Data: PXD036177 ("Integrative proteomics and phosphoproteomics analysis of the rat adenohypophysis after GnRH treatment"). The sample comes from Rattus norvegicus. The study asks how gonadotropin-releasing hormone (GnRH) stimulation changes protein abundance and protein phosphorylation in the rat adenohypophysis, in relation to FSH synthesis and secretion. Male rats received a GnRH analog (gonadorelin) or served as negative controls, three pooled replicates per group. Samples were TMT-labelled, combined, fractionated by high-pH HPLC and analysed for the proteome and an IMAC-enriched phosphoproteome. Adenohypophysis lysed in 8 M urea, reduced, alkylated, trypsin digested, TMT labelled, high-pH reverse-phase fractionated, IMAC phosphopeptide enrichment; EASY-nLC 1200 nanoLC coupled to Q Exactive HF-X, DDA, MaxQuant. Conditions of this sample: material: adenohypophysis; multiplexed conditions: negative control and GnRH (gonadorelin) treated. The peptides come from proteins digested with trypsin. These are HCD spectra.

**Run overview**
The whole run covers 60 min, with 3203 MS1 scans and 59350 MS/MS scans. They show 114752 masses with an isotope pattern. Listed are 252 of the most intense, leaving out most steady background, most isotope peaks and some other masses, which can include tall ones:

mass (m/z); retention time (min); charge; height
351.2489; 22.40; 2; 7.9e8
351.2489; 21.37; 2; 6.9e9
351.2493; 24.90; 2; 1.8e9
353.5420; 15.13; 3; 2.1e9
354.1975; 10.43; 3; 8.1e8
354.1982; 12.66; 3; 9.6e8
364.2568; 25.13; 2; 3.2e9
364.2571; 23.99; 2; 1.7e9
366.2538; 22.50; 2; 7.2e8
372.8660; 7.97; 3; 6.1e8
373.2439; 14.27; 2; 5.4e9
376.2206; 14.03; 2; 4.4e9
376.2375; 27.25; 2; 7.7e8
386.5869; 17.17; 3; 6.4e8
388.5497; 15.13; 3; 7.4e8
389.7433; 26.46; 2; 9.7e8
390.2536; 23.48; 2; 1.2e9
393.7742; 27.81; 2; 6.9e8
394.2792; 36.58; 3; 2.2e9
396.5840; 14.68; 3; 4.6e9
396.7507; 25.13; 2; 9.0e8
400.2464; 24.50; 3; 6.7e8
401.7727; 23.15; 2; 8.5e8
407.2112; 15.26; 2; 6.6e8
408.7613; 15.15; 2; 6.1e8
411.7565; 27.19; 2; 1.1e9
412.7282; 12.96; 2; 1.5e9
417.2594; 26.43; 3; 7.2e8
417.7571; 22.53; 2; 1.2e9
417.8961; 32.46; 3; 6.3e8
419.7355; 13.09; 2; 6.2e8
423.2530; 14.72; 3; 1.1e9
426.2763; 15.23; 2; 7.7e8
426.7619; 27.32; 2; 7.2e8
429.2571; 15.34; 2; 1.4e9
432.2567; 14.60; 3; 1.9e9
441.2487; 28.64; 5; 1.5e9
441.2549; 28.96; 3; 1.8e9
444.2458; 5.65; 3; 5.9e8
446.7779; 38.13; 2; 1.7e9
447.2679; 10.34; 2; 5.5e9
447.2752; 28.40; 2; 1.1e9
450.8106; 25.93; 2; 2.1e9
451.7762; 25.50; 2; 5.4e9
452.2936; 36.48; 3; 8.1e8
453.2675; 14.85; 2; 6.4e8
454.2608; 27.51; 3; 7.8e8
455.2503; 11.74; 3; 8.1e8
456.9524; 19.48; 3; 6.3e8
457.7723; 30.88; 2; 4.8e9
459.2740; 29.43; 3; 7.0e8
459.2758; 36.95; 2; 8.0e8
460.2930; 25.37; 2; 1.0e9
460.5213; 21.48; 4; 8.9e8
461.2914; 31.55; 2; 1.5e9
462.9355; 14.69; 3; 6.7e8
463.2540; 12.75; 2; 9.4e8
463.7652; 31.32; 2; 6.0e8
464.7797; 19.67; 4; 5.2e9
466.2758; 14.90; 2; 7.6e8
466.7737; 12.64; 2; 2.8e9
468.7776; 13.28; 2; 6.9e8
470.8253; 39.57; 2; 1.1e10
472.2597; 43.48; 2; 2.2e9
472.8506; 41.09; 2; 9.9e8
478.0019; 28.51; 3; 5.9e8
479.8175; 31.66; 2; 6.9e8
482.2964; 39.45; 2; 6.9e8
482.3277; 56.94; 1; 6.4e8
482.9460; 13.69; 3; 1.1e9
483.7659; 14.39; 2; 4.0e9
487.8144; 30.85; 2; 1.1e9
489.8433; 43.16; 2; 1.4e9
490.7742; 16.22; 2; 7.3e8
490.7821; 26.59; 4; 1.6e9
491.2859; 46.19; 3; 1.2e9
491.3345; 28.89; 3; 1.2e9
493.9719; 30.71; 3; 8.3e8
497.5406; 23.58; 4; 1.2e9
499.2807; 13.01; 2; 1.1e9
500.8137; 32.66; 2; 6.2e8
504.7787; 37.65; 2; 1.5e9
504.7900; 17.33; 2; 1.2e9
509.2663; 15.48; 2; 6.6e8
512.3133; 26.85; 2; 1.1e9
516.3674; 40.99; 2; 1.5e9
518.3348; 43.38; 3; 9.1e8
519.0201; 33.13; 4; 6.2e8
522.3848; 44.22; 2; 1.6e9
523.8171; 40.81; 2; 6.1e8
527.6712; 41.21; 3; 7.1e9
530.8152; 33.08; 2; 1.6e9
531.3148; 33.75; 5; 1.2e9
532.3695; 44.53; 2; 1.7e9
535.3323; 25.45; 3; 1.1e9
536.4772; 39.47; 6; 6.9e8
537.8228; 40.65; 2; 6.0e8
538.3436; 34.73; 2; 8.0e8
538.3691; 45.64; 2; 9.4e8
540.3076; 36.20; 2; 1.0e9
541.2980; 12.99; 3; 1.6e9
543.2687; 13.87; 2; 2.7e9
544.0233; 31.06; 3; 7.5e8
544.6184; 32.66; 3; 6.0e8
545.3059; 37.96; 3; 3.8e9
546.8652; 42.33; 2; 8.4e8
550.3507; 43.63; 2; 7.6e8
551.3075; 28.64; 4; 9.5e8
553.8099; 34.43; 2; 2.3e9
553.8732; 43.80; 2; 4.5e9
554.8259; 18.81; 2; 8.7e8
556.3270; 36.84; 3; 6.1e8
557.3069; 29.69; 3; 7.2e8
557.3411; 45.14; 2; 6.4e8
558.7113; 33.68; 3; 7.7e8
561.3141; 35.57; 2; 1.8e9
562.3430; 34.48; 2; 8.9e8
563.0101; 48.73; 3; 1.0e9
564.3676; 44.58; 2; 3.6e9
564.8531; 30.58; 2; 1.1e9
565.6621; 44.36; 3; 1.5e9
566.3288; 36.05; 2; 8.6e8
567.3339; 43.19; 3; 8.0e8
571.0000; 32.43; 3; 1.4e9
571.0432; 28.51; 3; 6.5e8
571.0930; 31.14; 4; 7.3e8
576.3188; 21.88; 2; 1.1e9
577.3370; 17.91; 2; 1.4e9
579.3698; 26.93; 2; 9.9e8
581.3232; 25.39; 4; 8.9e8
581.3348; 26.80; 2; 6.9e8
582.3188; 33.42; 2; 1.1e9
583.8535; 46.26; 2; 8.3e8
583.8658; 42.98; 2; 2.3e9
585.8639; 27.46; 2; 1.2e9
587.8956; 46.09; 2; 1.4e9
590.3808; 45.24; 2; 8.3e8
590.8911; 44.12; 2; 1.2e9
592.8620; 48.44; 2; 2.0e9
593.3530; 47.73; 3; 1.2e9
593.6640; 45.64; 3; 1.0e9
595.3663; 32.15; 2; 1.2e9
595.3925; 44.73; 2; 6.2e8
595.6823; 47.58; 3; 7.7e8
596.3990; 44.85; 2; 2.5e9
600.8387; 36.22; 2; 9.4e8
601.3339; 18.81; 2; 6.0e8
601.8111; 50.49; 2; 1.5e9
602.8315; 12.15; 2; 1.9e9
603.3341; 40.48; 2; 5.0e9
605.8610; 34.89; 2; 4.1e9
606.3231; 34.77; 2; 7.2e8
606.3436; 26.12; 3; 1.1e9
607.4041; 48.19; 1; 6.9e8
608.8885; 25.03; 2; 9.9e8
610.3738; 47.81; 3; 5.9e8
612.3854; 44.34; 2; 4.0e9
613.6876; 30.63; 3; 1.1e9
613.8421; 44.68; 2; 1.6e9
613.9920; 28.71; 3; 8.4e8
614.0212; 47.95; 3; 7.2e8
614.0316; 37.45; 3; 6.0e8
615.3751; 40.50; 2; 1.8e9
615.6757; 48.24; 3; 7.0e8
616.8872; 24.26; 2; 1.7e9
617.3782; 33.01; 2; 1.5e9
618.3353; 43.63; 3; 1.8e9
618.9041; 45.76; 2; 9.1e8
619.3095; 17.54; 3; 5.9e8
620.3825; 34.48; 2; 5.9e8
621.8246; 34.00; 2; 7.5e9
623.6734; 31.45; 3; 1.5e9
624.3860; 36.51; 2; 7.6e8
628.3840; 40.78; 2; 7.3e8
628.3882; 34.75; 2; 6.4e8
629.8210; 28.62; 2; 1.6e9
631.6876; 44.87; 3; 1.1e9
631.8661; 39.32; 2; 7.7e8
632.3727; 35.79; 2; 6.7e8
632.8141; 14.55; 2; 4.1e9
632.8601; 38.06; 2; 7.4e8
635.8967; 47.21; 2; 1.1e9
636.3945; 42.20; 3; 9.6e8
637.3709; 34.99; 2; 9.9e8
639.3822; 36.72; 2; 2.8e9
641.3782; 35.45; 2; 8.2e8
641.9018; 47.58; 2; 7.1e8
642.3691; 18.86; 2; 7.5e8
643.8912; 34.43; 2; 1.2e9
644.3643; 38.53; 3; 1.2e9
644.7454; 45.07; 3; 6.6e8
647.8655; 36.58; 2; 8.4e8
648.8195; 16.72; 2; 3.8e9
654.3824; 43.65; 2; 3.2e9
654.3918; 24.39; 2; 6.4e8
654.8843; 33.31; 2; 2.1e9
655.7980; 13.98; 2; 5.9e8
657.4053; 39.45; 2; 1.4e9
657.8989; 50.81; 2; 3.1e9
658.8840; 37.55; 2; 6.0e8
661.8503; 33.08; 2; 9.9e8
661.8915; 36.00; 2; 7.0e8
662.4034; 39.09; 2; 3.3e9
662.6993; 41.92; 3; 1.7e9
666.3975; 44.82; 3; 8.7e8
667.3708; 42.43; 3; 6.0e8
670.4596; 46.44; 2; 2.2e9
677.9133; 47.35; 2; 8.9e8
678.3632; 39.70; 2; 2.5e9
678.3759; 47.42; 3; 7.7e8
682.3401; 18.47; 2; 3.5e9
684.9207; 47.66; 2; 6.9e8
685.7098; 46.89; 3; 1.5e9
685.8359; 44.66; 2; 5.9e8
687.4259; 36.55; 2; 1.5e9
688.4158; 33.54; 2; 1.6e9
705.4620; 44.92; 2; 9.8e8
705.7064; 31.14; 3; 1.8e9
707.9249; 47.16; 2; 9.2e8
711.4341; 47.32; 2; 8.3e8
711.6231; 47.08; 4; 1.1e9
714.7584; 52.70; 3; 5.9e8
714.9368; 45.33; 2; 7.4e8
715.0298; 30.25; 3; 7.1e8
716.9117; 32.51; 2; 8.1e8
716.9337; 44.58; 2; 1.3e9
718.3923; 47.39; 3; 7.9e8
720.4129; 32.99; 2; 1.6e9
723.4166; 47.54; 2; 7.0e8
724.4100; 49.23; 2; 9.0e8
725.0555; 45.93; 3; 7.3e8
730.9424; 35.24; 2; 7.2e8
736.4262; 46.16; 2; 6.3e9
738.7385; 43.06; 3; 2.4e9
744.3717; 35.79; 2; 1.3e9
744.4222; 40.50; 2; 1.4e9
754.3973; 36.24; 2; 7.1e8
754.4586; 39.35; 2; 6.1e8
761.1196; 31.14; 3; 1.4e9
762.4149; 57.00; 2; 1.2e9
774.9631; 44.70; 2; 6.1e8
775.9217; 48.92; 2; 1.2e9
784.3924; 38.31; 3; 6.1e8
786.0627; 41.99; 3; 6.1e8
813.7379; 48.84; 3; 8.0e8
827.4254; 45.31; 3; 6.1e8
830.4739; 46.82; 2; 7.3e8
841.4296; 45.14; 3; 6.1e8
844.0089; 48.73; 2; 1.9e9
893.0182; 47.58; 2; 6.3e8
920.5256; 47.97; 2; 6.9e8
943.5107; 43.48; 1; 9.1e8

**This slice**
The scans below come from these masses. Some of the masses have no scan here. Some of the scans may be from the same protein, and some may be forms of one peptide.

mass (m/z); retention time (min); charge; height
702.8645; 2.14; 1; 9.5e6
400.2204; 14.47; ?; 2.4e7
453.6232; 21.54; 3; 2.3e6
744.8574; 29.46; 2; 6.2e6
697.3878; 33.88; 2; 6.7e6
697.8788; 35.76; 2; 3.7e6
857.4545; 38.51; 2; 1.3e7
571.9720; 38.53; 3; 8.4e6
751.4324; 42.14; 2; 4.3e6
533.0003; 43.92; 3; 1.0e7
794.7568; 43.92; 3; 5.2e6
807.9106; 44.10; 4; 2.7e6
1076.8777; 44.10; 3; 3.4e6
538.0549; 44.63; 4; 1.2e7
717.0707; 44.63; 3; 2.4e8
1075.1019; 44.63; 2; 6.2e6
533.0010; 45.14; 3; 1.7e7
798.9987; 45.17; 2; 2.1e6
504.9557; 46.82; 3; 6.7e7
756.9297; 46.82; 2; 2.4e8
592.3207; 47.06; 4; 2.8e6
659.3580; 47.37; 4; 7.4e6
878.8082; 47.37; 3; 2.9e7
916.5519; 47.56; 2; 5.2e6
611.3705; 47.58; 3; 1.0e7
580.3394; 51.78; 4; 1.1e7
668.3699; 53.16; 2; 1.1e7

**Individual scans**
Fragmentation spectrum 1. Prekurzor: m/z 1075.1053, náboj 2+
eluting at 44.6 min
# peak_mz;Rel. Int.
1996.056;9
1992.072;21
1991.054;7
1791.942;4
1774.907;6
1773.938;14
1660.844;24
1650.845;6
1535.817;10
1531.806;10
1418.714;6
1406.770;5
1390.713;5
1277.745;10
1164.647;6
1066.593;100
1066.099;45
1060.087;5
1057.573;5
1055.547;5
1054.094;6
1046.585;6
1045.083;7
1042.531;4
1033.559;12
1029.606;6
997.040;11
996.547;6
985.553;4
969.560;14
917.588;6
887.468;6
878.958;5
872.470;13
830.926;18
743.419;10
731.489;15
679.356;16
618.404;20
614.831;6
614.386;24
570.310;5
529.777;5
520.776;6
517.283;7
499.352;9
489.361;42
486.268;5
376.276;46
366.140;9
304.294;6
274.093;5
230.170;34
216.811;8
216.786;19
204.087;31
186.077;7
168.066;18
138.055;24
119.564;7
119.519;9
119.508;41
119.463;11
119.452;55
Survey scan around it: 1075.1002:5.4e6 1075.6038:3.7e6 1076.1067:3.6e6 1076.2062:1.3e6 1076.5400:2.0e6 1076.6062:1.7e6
Proposed peptide: [TMT6plex]-IRDEELSC[Carbamidomethyl]SVLELK[TMT6plex] 99%
Peak labels:
ion	m/z
y1	376.276
y2	489.361
y3	618.404
y4	731.489
y6	917.588
y8	1164.647
y9	1277.745
y10	1406.770
y11	1535.817
y12	1650.845
b2	499.352
b3	614.386
b4	743.419
b5	872.470
b6	985.553
b10	1418.714
b11	1531.806
b12	1660.844
b12^2	830.926
b13	1773.938
b13^2	887.468
b7-17	1055.547
b13-17^2	878.958
a10	1390.713
prec-18^2	1066.099
prec-17^2	1066.593
cleaved tag	230.170

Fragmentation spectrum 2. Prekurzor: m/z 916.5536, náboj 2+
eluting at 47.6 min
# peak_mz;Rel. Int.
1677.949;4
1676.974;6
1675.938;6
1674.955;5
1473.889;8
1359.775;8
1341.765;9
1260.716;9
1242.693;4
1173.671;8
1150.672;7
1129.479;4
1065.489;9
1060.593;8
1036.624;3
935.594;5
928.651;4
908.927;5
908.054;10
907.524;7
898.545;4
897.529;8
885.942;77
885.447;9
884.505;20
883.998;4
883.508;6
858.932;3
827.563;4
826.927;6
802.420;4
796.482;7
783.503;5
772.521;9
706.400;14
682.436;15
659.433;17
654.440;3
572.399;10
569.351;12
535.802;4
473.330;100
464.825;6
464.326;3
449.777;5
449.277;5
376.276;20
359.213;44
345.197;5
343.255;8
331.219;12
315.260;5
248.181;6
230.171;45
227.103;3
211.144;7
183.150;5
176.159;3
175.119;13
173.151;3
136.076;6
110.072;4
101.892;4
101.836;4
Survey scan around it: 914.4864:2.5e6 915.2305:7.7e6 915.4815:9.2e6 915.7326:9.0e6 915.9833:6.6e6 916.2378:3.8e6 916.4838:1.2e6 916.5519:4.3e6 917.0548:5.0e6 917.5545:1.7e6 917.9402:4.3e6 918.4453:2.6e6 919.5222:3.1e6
Proposed peptide: [TMT6plex]-EPLINTYISVPK[TMT6plex] 99%
Peak labels:
ion	m/z
y1	376.276
y2	473.330
y3	572.399
y4	659.433
y5	772.521
y7	1036.624
y8	1150.672
y11	1473.889
b1	359.213
b3	569.351
b4	682.436
b5	796.482
b6	897.529
b7	1060.593
b8	1173.671
b9	1260.716
b10	1359.775
b9-18	1242.693
b10-18	1341.765
a1	331.219
a4	654.440
prec-17^2	908.054
int(PL-28)	183.150
int(PL)	211.144
imm Y	136.076
cleaved tag	230.171

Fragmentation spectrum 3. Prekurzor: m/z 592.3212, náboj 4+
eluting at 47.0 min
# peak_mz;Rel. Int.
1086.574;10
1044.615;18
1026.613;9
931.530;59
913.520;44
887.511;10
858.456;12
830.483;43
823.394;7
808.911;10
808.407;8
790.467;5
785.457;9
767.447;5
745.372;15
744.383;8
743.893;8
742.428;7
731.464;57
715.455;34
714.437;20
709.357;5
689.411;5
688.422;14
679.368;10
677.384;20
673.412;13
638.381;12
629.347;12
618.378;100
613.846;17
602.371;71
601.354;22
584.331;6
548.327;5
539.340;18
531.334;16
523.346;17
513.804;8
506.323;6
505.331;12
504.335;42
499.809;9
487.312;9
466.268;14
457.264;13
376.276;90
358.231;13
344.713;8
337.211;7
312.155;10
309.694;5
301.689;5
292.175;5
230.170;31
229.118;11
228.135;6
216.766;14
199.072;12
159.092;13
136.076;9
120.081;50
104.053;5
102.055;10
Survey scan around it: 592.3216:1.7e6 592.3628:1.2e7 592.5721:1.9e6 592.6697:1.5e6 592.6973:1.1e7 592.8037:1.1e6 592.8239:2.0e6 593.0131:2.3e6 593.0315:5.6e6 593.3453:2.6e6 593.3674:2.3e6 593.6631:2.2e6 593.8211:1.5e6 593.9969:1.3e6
Proposed peptide: [TMT6plex]-K[TMT6plex]FYEAEMEELDFK[TMT6plex] 99%
Peak labels:
ion	m/z
y1	376.276
y2	523.346
y3	638.381
b4	1026.613
b4^2	513.804
b6^2	613.846
b7^2	679.368
b8^2	743.893
b9^2	808.407
y2-17	506.323
imm E	102.055
imm M	104.053
imm F	120.081
imm Y	136.076
cleaved tag	230.170
b9^2 iso1	808.911

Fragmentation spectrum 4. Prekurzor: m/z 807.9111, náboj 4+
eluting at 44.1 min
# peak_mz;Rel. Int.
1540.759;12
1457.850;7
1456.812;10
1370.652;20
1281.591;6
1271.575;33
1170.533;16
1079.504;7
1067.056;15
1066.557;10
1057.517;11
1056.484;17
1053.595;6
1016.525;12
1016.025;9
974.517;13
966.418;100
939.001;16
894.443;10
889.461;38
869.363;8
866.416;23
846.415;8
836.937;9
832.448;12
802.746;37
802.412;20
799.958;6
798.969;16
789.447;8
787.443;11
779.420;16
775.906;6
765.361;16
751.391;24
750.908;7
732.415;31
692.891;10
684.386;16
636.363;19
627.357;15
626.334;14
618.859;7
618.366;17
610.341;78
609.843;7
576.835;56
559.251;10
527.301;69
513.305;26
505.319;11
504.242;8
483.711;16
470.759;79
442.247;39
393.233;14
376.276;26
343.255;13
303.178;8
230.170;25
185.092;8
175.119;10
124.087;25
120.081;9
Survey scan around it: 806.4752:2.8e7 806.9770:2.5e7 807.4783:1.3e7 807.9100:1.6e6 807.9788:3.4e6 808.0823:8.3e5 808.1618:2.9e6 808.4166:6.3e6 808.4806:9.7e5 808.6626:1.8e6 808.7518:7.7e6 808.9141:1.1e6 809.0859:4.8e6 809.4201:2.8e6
Proposed peptide: [TMT6plex]-DESGFPK[TMT6plex]PPSYNVATTLPSYDEAER 99%
Peak labels:
ion	m/z
y1	175.119
y4	504.242
y7	869.363
y8	966.418
y8^2	483.711
y9	1079.504
y11	1281.591
b5	765.361
b7^2	610.341
b10^2	750.908
b11^2	832.448
b12^2	889.461
b13^2	939.001
b14^2	974.517
b15-18^2	1016.025
b15-17^2	1016.525
b16-18^2	1066.557
b16-17^2	1067.056
int(PPSYN)	559.251
imm F	120.081
cleaved tag	230.170

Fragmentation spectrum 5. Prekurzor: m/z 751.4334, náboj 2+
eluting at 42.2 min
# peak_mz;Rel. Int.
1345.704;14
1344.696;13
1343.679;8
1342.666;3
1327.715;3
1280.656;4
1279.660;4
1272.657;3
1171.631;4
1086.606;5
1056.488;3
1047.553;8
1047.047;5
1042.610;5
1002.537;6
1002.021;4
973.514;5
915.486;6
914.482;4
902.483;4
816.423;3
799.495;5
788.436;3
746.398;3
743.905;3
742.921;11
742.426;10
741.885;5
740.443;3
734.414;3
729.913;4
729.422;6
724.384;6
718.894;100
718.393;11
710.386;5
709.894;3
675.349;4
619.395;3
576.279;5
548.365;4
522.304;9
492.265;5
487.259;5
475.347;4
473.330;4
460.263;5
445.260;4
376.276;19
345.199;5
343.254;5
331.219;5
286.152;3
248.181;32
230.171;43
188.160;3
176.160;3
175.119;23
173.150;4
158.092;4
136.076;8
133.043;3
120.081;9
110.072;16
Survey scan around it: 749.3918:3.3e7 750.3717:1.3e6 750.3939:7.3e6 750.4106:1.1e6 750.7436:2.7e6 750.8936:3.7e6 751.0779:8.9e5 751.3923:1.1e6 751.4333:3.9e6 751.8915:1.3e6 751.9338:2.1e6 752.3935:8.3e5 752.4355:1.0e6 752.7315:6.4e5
Proposed peptide: [TMT6plex]-TENTLNALLQR 99%
Peak labels:
ion	m/z
y1	175.119
y9	1042.610
y10	1171.631
b1	331.219
b2	460.263
b4	675.349
b5	788.436
b6	902.483
b7	973.514
b8	1086.606
b10	1327.715
y1-17	158.092
y2-17	286.152
prec-18^2	742.426
prec-17^2	742.921
cleaved tag	230.171

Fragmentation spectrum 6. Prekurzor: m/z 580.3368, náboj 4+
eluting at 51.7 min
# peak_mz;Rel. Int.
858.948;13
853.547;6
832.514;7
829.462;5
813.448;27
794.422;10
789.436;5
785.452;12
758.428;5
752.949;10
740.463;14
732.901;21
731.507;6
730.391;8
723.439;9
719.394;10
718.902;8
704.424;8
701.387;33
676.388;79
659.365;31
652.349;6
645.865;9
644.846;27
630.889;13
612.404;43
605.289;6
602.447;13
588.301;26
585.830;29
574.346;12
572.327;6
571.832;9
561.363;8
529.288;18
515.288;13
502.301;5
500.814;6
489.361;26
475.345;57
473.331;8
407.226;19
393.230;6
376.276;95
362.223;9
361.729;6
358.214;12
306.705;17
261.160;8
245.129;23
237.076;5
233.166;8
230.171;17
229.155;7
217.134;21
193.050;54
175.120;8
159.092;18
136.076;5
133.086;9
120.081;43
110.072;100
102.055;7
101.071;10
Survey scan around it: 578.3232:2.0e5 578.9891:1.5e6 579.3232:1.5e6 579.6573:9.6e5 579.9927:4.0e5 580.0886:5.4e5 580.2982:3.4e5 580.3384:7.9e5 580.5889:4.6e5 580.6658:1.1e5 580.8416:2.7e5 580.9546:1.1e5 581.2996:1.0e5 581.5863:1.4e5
Proposed peptide: [TMT6plex]-FLADHPFLFFIQHVK[TMT6plex] selected as M+1 99%
Peak labels:
ion	m/z
y1	376.276
y2	475.345
y3	612.404
y3^2	306.705
y4	740.463
y5	853.547
y6^2	500.814
y7^2	574.346
y8^2	630.889
y9^2	704.424
y10^2	752.949
y10^3	502.301
b3	561.363
b4	676.388
b5	813.448
b5^2	407.226
b7^2	529.288
b8^2	585.830
b9^2	659.365
b10^2	732.901
b11^2	789.436
y4-17	723.439
y4-17^2	362.223
a5	785.452
int(PF-28)	217.134
int(FL-28)	233.166
int(PF)	245.129
int(FL)	261.160
int(PFL)	358.214
int(PFLFF)	652.349
imm Q	101.071
imm H	110.072
imm F	120.081
cleaved tag	230.171

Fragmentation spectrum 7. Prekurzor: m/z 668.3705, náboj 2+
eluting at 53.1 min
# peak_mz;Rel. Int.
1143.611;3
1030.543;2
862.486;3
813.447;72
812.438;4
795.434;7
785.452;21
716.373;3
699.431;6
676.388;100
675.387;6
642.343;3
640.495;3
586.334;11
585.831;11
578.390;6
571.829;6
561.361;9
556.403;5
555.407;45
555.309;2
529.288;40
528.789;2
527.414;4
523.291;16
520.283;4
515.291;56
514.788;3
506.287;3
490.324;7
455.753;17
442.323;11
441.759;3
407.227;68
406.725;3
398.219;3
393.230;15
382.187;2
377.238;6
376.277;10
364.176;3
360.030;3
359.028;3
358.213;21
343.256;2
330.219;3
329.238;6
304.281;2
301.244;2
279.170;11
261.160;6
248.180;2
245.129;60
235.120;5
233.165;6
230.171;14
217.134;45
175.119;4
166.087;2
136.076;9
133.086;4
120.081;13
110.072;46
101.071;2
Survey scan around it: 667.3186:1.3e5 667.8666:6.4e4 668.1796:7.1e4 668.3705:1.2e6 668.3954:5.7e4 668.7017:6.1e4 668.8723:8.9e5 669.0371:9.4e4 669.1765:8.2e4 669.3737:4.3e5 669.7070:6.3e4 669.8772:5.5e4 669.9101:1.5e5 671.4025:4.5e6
Proposed peptide: [TMT6plex]-FLADHPFLF 99%
Peak labels:
ion	m/z
y1	166.087
y2	279.170
y4	523.291
b1	377.238
b2	490.324
b3	561.361
b4	676.388
b5	813.447
b5^2	407.227
b6^2	455.753
b7^2	529.288
b8^2	585.831
y2-18	261.160
b5-18	795.434
b5-18^2	398.219
b7-18^2	520.283
a5	785.452
int(PF-28)	217.134
int(HP)	235.120
int(PF)	245.129
int(PFL)	358.213
int(HPF)	382.187
imm H	110.072
imm F	120.081
cleaved tag	230.171
b8^2 iso1	586.334

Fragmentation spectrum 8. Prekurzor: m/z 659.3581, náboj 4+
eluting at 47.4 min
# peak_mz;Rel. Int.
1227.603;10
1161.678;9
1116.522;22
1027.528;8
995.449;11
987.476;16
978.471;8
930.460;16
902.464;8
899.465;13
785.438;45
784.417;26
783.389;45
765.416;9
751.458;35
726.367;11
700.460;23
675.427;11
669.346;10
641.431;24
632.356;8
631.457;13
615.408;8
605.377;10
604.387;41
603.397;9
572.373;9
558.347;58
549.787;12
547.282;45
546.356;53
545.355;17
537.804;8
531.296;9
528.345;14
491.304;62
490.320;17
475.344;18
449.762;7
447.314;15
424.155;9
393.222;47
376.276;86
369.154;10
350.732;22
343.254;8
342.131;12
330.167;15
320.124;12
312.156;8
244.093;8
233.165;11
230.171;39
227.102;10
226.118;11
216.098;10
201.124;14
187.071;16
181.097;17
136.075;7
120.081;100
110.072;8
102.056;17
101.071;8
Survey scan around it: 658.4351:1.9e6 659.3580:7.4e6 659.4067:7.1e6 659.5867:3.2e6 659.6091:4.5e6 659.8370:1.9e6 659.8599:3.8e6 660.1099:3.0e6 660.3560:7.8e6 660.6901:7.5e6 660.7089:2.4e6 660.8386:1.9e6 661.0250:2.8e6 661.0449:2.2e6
Proposed peptide: [TMT6plex]-LSQPEDQAEINTGSALFIDK[TMT6plex] 90%
Peak labels:
ion	m/z
y1	376.276
y2	491.304
y3	604.387
y4	751.458
b1	343.254
b3	558.347
b6	899.465
b7	1027.528
b9	1227.603
int(GSA)	216.098
int(PED)	342.131
imm Q	101.071
imm E	102.056
imm F	120.081
cleaved tag	230.171

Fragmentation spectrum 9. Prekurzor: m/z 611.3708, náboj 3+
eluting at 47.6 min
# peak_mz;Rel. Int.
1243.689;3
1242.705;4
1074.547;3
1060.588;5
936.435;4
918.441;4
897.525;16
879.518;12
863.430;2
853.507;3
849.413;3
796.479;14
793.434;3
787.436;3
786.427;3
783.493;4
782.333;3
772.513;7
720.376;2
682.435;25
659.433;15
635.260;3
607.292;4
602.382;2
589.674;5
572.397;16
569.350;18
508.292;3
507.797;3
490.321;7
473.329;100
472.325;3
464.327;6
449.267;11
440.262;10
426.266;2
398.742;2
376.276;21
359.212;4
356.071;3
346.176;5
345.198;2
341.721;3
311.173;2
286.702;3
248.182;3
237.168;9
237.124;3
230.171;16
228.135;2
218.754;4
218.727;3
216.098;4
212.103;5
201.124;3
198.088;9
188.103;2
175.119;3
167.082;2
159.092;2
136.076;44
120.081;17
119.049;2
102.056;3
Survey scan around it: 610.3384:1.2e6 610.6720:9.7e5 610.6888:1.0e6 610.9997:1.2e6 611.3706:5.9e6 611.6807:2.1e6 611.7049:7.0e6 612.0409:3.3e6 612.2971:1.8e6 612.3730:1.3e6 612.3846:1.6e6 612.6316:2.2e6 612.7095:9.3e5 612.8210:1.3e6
Same neutral mass as scan 2, at another charge and at about the same time. The peaks in common include that scan's b5, b6, b7, y1, y2, y3, y4 and y5.
Proposed peptide: [TMT6plex]-EPLINTYISVPK[TMT6plex] 99%
Peak labels:
ion	m/z
y1	376.276
y2	473.329
y2^2	237.168
y3	572.397
y3^2	286.702
y4	659.433
y5	772.513
b1	359.212
b3	569.350
b4	682.435
b5	796.479
b6	897.525
b7	1060.588
b6-18	879.518
b9-18	1242.705
b9-17	1243.689
int(NT-28)	188.103
int(NT-18)	198.088
int(IS)	201.124
int(NT)	216.098
int(IN)	228.135
imm E	102.056
imm Y	136.076
cleaved tag	230.171

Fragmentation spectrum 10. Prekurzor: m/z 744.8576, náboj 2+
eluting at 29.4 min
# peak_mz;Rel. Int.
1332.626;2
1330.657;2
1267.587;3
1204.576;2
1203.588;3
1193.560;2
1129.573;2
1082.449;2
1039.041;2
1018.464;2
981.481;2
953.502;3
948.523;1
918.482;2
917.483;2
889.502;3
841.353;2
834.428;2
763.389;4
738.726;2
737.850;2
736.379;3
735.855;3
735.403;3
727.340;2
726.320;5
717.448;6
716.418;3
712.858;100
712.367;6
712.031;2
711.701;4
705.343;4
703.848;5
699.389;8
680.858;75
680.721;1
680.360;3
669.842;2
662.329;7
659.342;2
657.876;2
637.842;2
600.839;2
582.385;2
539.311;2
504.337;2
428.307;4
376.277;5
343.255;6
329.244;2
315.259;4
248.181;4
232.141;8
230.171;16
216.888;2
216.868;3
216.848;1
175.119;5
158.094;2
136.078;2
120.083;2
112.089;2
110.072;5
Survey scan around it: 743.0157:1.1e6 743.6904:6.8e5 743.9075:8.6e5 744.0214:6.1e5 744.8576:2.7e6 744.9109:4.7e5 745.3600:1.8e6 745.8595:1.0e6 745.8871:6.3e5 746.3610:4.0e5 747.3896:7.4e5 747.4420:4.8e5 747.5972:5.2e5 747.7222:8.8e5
Proposed peptide: [TMT6plex]-LGM[Oxidation]TDAFM[Oxidation]EGR 90%
Peak labels:
ion	m/z
y1	175.119
y2	232.141
y6	726.320
y7	841.353
b1	343.255
b5	763.389
b6	834.428
b7	981.481
y1-17	158.094
y6-64	662.329
b5-64	699.389
a1	315.259
a7	953.502
prec-64^2	712.858
prec-18^2	735.855
imm F	120.083
cleaved tag	230.171

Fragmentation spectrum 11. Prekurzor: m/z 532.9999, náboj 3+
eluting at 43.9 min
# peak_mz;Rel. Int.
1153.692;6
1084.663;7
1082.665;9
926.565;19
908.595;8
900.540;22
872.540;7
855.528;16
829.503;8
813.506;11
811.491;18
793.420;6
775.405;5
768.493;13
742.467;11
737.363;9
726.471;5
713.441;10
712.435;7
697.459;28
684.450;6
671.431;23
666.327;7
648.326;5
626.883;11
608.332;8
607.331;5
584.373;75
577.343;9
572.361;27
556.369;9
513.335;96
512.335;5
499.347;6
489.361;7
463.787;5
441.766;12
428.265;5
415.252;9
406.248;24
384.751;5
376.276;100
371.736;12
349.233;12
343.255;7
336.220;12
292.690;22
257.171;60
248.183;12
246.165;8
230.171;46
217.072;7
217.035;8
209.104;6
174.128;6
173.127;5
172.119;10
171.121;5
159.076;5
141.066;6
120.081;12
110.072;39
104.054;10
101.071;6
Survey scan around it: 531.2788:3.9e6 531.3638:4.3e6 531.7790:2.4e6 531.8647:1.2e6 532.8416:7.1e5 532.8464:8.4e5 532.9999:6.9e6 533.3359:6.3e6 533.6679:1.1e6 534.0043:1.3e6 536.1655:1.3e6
Proposed peptide: [TMT6plex]-LTLNPSATPPK[TMT6plex] 90%
Peak labels:
ion	m/z
y1	376.276
y4^2	336.220
y5	742.467
y5^2	371.736
y6	829.503
y6^2	415.252
y7^2	463.787
y9	1153.692
y9^2	577.343
b1	343.255
b4	671.431
b5	768.493
b6	855.528
b7	926.565
y6-18	811.491
y6-18^2	406.248
cleaved tag	230.171

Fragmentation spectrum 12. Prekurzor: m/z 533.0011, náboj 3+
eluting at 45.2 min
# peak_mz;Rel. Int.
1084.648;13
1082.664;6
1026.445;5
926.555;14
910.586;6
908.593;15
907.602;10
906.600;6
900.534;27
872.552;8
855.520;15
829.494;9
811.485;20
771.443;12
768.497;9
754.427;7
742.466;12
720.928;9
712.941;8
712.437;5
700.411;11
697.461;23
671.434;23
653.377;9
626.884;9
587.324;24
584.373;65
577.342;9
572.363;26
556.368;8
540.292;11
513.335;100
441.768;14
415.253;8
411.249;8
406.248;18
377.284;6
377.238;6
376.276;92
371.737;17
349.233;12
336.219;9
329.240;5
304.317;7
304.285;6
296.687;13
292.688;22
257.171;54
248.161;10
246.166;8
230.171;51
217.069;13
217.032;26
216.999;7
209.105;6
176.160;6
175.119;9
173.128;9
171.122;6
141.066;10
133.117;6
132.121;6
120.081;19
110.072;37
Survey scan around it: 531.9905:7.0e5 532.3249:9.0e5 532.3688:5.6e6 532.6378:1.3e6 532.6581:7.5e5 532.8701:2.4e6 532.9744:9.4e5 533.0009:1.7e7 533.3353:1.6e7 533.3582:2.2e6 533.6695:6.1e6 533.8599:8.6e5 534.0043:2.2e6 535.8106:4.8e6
Same precursor as scan 11. The peaks in common include scan 11's b7, y1, y4^2, y5, y5^2, y6, y6^2 and y9^2.
Proposed peptide: [TMT6plex]-LTLNPSATPPK[TMT6plex] 90%
Peak labels:
ion	m/z
y1	376.276
y4^2	336.219
y5	742.466
y5^2	371.737
y6	829.494
y6^2	415.253
y9^2	577.342
b4	671.434
b5	768.497
b6	855.520
b7	926.555
y6-18	811.485
y6-18^2	406.248
cleaved tag	230.171
Looks chimeric with: [TMT6plex]-EIDIAATLEHVR, 3+, precursor 532.64. Ions: y1 175.119, y3 411.249, y4 540.292, b3 587.324, y5 653.377, b4 700.411, y6 754.427, b5 771.443

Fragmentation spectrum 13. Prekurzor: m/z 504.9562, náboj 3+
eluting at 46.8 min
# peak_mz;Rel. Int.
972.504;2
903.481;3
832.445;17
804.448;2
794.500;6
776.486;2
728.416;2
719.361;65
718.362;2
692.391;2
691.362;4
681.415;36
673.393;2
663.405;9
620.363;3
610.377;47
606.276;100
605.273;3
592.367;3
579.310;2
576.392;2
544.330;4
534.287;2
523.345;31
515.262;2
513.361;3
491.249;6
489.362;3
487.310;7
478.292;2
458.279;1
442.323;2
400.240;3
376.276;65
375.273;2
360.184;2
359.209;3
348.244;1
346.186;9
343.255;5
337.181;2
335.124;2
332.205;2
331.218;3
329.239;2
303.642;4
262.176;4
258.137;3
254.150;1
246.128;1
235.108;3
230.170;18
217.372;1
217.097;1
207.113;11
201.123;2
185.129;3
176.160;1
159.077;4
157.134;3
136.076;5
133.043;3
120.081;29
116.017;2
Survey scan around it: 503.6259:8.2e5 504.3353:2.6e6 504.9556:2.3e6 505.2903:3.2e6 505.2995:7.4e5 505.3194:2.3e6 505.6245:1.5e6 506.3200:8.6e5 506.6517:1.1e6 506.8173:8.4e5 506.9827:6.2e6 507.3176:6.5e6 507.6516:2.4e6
Proposed peptide: [TMT6plex]-TC[Carbamidomethyl]DILASFK[TMT6plex] 99%
Peak labels:
ion	m/z
y1	376.276
y2	523.345
y2^2	262.176
y3	610.377
y4	681.415
y5	794.500
b1	331.218
b2	491.249
b3	606.276
b4	719.361
b5	832.445
b6	903.481
y3-18	592.367
y4-18	663.405
y4-18^2	332.205
y5-18	776.486
b7-18	972.504
a4	691.362
a5	804.448
int(LA-28)	157.134
int(AS)	159.077
int(LA)	185.129
int(SF-28)	207.113
int(SF-18)	217.097
int(SF)	235.108
imm F	120.081
imm C(cam)	133.043
cleaved tag	230.170

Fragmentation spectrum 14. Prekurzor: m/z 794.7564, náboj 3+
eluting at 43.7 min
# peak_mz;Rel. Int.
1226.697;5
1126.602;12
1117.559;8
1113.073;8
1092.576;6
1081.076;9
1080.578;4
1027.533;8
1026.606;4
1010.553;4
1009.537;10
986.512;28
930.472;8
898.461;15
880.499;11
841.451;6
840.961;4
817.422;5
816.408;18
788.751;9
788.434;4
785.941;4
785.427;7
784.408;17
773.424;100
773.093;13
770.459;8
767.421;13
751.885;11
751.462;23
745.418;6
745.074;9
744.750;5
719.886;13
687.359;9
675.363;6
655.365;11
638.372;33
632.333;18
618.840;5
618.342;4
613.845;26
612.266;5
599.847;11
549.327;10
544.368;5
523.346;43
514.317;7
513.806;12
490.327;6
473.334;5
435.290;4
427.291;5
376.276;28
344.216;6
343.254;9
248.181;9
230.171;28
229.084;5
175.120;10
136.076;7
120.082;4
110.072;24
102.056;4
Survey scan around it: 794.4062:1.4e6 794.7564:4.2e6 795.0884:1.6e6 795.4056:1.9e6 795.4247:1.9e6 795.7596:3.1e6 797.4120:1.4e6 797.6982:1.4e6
Compared with scan 3, this peptide measures about 15.99 Da heavier. Recurring here: that scan's b4, b4^2, b6^2, y1, y2 and y3. Moved by the same mass, divided by the ion's charge: that scan's b7^2 to 687.359, b8^2 to 751.885, b9^2 to 816.408.
Proposed peptide: [TMT6plex]-K[TMT6plex]FYEAEM[Oxidation]EELDFK[TMT6plex] 99%
Peak labels:
ion	m/z
y1	376.276
y2	523.346
y3	638.372
y4	751.462
y5	880.499
y6	1009.537
b4	1026.606
b4^2	513.806
b5^2	549.327
b6	1226.697
b6^2	613.845
b7^2	687.359
b8^2	751.885
b9^2	816.408
b11^2	930.472
y7-64	1092.576
prec-64^3	773.424
prec-18^3	788.751
imm E	102.056
imm F	120.082
imm Y	136.076
cleaved tag	230.171

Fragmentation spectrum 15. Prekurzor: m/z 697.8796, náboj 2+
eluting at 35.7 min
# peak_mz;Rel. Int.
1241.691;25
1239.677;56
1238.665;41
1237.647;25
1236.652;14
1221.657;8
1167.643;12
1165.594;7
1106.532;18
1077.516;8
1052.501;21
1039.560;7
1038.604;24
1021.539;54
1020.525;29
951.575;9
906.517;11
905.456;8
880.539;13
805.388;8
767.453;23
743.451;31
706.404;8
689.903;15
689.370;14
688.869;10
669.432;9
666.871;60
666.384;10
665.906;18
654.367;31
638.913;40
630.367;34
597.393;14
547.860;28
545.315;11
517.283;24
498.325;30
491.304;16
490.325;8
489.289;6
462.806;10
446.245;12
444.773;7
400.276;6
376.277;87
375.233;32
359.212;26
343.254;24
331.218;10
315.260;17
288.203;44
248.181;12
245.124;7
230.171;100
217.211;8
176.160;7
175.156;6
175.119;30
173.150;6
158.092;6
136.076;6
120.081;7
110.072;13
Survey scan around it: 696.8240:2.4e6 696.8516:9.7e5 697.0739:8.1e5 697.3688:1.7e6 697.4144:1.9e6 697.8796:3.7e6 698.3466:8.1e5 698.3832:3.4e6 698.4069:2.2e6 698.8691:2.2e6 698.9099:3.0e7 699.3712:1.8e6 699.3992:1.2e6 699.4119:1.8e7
Proposed peptide: [TMT6plex]-IFSQ[Deamidated]QADLSR 95%
Peak labels:
ion	m/z
y1	175.119
y3	375.233
y6	689.370
y9	1052.501
b1	343.254
b2	490.325
b4	706.404
b7	1020.525
y1-17	158.092
y2-17	245.124
a1	315.260
prec-18^2	688.869
imm F	120.081
cleaved tag	230.171

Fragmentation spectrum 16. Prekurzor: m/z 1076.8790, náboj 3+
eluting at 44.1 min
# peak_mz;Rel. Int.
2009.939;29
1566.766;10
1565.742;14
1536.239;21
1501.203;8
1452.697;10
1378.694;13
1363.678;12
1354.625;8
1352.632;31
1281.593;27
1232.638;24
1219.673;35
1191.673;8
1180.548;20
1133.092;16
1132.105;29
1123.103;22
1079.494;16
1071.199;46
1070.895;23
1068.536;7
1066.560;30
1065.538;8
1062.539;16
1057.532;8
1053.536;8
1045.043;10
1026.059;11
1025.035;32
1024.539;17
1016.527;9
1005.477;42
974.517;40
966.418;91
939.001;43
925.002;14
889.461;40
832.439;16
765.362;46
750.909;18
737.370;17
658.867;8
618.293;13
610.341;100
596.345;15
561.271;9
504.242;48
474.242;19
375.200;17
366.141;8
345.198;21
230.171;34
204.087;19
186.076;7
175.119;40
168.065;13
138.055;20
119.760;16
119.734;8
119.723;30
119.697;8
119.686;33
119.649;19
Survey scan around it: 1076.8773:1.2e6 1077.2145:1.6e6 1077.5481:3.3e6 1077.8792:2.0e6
Same neutral mass as scan 4, in a different charge state and at about the same time. The peaks in common include scan 4's b12^2, b13^2, b14^2, y1, y4, y8, y9 and y11.
Proposed peptide: [TMT6plex]-DESGFPK[TMT6plex]PPSYNVATTLPSYDEAER 99%
Peak labels:
ion	m/z
y1	175.119
y3	375.200
y4	504.242
y8	966.418
y9	1079.494
y10	1180.548
y11	1281.593
y12	1352.632
y14	1565.742
y18	2009.939
y18^2	1005.477
y20^2	1232.638
b1	345.198
b2	474.242
b3	561.271
b4	618.293
b5	765.362
b7	1219.673
b7^2	610.341
b8^2	658.867
b10^2	750.909
b11^2	832.439
b12^2	889.461
b13^2	939.001
b14^2	974.517
b15^2	1025.035
b17^2	1132.105
b15-17^2	1016.527
b16-18^2	1066.560
b17-18^2	1123.103
a5	737.370
a7	1191.673
prec-17^3	1071.199
cleaved tag	230.171

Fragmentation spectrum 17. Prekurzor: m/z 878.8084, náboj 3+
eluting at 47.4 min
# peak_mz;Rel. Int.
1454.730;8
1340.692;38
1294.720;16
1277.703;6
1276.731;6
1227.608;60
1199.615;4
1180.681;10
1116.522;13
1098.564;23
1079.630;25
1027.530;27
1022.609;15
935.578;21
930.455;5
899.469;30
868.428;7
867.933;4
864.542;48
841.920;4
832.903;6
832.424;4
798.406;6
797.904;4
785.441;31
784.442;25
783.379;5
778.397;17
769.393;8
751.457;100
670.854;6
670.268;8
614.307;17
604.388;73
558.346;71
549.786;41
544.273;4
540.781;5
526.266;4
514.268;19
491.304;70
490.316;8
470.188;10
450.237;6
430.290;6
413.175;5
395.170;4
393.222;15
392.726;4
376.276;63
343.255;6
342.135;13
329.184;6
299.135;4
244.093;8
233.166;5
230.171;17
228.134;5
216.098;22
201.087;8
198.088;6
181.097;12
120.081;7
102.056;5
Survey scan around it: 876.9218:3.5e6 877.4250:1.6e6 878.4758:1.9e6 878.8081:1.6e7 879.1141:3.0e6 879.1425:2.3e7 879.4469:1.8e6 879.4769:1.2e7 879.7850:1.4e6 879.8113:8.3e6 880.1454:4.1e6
The same neutral mass as scan 8, in a different charge state and at about the same time. Recurring here: scan 8's b3, b6, b7, b9, y1, y2, y3 and y4.
Proposed peptide: [TMT6plex]-LSQPEDQAEINTGSALFIDK[TMT6plex] 99%
Peak labels:
ion	m/z
y1	376.276
y2	491.304
y3	604.388
y4	751.457
y5	864.542
y6	935.578
y7	1022.609
y8	1079.630
y9	1180.681
y10	1294.720
b1	343.255
b2	430.290
b3	558.346
b5	784.442
b6	899.469
b7	1027.530
b8	1098.564
b9	1227.608
b10	1340.692
b11	1454.730
y10-17	1277.703
a9	1199.615
int(SQ-18)	198.088
int(AE)	201.087
int(SQ)	216.098
int(IN)	228.134
int(DQ)	244.093
int(INT)	329.184
int(QPED)	470.188
int(PEDQAE)	670.268
imm E	102.056
imm F	120.081
cleaved tag	230.171

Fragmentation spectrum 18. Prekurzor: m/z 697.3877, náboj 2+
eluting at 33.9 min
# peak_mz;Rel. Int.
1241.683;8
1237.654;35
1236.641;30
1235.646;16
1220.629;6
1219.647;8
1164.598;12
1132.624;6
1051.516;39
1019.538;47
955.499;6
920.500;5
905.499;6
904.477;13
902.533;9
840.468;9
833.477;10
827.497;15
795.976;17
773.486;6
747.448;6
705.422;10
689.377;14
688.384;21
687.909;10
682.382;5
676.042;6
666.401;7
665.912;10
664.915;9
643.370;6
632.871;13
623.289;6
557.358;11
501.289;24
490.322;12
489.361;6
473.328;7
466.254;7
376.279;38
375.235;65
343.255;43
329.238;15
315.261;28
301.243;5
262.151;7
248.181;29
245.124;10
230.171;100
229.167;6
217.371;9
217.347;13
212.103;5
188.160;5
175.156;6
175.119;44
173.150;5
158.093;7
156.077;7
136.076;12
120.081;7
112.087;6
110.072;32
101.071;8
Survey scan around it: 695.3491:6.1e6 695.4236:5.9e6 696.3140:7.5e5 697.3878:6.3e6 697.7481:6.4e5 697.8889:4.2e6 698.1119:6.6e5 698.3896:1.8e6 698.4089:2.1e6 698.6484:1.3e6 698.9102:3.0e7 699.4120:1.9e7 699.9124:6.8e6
Relative to scan 15, the neutral mass is about 0.98 Da lighter. Recurring here: scan 15's b1, b2, y1 and y3. Moved by the same mass: that scan's b4 to 705.422, b7 to 1019.538, y9 to 1051.516.
Proposed peptide: [TMT6plex]-IFSQQADLSR 99%
Peak labels:
ion	m/z
y1	175.119
y2	262.151
y3	375.235
y9	1051.516
b1	343.255
b2	490.322
b4	705.422
b5	833.477
b7	1019.538
b8	1132.624
b9	1219.647
y1-17	158.093
y2-17	245.124
a1	315.261
prec-18^2	688.384
imm Q	101.071
imm R-17	112.087
imm F	120.081
cleaved tag	230.171

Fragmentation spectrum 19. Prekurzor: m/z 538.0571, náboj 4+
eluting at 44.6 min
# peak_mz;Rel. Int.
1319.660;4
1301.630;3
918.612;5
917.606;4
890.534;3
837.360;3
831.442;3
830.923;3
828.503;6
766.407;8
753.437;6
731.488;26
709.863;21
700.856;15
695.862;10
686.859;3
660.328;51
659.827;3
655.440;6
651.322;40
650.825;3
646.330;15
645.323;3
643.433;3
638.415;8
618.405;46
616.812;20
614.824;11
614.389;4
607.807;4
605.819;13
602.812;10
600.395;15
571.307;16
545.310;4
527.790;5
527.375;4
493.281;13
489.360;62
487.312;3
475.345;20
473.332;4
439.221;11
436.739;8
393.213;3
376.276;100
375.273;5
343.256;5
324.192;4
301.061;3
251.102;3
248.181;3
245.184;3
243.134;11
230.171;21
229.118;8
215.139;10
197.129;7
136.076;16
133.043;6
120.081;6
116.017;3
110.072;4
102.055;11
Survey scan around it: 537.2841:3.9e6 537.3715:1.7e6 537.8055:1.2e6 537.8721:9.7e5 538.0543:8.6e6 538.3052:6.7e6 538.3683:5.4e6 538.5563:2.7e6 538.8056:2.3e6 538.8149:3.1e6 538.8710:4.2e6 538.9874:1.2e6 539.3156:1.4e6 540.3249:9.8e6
The same neutral mass as scan 1, in a different charge state and at about the same time. The peaks in common include that scan's b3, b12^2, y1, y2, y3 and y4.
Proposed peptide: [TMT6plex]-IRDEELSC[Carbamidomethyl]SVLELK[TMT6plex] 99%
Peak labels:
ion	m/z
y1	376.276
y2	489.360
y2^2	245.184
y3	618.405
y4	731.488
b1	343.256
b3	614.389
b5^2	436.739
b6^2	493.281
b8^2	616.812
b9	1319.660
b9^2	660.328
b10^2	709.863
b11^2	766.407
b12^2	830.923
y3-18	600.395
b7-18^2	527.790
b8-18^2	607.807
b9-18	1301.630
b9-18^2	651.322
b10-18^2	700.856
int(EL-28)	215.139
int(EL)	243.134
imm E	102.055
imm C(cam)	133.043
cleaved tag	230.171

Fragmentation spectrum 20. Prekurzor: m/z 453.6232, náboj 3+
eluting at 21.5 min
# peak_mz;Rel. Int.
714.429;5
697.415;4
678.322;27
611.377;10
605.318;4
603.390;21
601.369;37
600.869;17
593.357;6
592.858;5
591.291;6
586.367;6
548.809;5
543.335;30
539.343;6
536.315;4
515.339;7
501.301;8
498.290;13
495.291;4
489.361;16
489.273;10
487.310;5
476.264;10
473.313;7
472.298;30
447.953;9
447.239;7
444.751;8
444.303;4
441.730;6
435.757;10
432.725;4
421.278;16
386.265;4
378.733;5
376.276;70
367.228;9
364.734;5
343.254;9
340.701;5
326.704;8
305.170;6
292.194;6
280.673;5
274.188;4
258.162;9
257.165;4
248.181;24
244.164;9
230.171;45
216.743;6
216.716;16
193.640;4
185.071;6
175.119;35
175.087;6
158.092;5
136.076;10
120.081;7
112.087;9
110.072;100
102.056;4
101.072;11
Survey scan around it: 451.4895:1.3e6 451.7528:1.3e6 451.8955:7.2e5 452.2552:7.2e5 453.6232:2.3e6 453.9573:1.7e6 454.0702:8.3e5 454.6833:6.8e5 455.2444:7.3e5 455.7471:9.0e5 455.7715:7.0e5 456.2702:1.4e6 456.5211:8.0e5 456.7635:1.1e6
Proposed peptide: [TMT6plex]-REIQNLK[TMT6plex] 98%
Peak labels:
ion	m/z
y1	376.276
y2	489.361
b1^2	193.640
b2^2	258.162
b4^2	378.733
b5^2	435.757
y4-17	714.429
b2-17	498.290
b3-17	611.377
prec-17^3	447.953
imm Q	101.072
imm E	102.056
imm R-17	112.087
cleaved tag	230.171

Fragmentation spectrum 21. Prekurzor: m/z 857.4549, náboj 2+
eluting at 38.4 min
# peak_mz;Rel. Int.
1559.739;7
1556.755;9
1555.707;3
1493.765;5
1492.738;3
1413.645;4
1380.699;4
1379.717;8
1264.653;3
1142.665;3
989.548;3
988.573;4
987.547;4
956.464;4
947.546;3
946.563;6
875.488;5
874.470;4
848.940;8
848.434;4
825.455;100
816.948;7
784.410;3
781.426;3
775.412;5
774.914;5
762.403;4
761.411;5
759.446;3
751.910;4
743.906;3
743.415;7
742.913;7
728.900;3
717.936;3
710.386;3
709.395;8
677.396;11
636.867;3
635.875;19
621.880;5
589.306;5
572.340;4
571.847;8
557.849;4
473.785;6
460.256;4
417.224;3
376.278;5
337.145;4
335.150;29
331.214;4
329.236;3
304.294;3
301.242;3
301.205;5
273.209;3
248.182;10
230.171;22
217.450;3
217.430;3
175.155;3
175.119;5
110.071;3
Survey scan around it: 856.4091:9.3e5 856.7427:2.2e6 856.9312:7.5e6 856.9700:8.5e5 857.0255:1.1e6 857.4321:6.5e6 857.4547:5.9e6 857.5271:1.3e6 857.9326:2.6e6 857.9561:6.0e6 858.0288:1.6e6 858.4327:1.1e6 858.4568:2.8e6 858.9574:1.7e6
Proposed peptide: [TMT6plex]-TEEK[TMT6plex]PVQM[Oxidation]MF 95%
Peak labels:
ion	m/z
b1	331.214
b2	460.256
b3	589.306
b4	946.563
b6^2	571.847
b7^2	635.875
b8^2	709.395
b9^2	774.914
prec-64^2	825.455
prec-18^2	848.434
prec-17^2	848.940
cleaved tag	230.171
b9^2 iso1	775.412

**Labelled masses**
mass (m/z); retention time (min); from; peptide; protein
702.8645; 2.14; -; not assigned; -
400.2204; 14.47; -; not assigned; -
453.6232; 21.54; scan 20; [TMT6plex]-REIQNLK[TMT6plex]; Prkaa1 (or a close relative)
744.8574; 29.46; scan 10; [TMT6plex]-LGM[Oxidation]TDAFM[Oxidation]EGR; Serpinb6a
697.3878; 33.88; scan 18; [TMT6plex]-IFSQQADLSR; Serpina3k
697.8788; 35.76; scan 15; [TMT6plex]-IFSQ[Deamidated]QADLSR; Serpina3k
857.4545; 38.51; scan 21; [TMT6plex]-TEEK[TMT6plex]PVQM[Oxidation]MF; Serpinb6a
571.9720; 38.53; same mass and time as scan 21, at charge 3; [TMT6plex]-TEEK[TMT6plex]PVQM[Oxidation]MF; Serpinb6a
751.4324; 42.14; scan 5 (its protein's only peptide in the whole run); [TMT6plex]-TENTLNALLQR; Nptx2 (rests on one peptide)
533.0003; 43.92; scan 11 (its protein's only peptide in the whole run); [TMT6plex]-LTLNPSATPPK[TMT6plex]; Dppa3 (rests on one peptide)
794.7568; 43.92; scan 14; [TMT6plex]-K[TMT6plex]FYEAEM[Oxidation]EELDFK[TMT6plex]; Serpinb6a
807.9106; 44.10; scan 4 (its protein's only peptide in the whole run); [TMT6plex]-DESGFPK[TMT6plex]PPSYNVATTLPSYDEAER; Ndfip1 (rests on one peptide)
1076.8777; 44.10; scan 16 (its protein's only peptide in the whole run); [TMT6plex]-DESGFPK[TMT6plex]PPSYNVATTLPSYDEAER; Ndfip1 (rests on one peptide)
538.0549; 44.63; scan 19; [TMT6plex]-IRDEELSC[Carbamidomethyl]SVLELK[TMT6plex]; Serpina3k
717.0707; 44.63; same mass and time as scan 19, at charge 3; [TMT6plex]-IRDEELSC[Carbamidomethyl]SVLELK[TMT6plex]; Serpina3k
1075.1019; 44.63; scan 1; [TMT6plex]-IRDEELSC[Carbamidomethyl]SVLELK[TMT6plex]; Serpina3k
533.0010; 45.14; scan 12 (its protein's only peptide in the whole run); [TMT6plex]-LTLNPSATPPK[TMT6plex]; Dppa3 (rests on one peptide)
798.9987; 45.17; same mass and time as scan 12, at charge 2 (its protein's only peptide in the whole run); [TMT6plex]-LTLNPSATPPK[TMT6plex]; Dppa3 (rests on one peptide)
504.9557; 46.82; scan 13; [TMT6plex]-TC[Carbamidomethyl]DILASFK[TMT6plex]; Serpinb6a
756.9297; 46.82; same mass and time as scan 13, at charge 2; [TMT6plex]-TC[Carbamidomethyl]DILASFK[TMT6plex]; Serpinb6a
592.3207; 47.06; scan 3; [TMT6plex]-K[TMT6plex]FYEAEMEELDFK[TMT6plex]; Serpinb6a
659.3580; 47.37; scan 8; [TMT6plex]-LSQPEDQAEINTGSALFIDK[TMT6plex]; Serpina3k
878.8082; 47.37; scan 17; [TMT6plex]-LSQPEDQAEINTGSALFIDK[TMT6plex]; Serpina3k
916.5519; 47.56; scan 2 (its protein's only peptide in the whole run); [TMT6plex]-EPLINTYISVPK[TMT6plex]; Trappc5 (rests on one peptide)
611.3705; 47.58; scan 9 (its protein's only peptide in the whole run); [TMT6plex]-EPLINTYISVPK[TMT6plex]; Trappc5 (rests on one peptide)
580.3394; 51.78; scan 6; [TMT6plex]-FLADHPFLFFIQHVK[TMT6plex] selected as M+1; Serpinb6a
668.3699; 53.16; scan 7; [TMT6plex]-FLADHPFLF; Serpinb6a

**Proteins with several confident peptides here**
- Scans 1, 8, 15, 17, 18 and 19: 3 peptides of Serine protease inhibitor A3K (Serpina3k, P05545). These scans cover residues 122-141, 250-263 and 332-341 of its 416 residues.
- Scans 3, 6, 7, 10, 13, 14 and 21: 6 peptides of Serpin B6 (Serpinb6a, A0ABK0LM84). These scans cover residues 165-173, 178-190, 258-267, 355-365 and 416-430 of its 443 residues.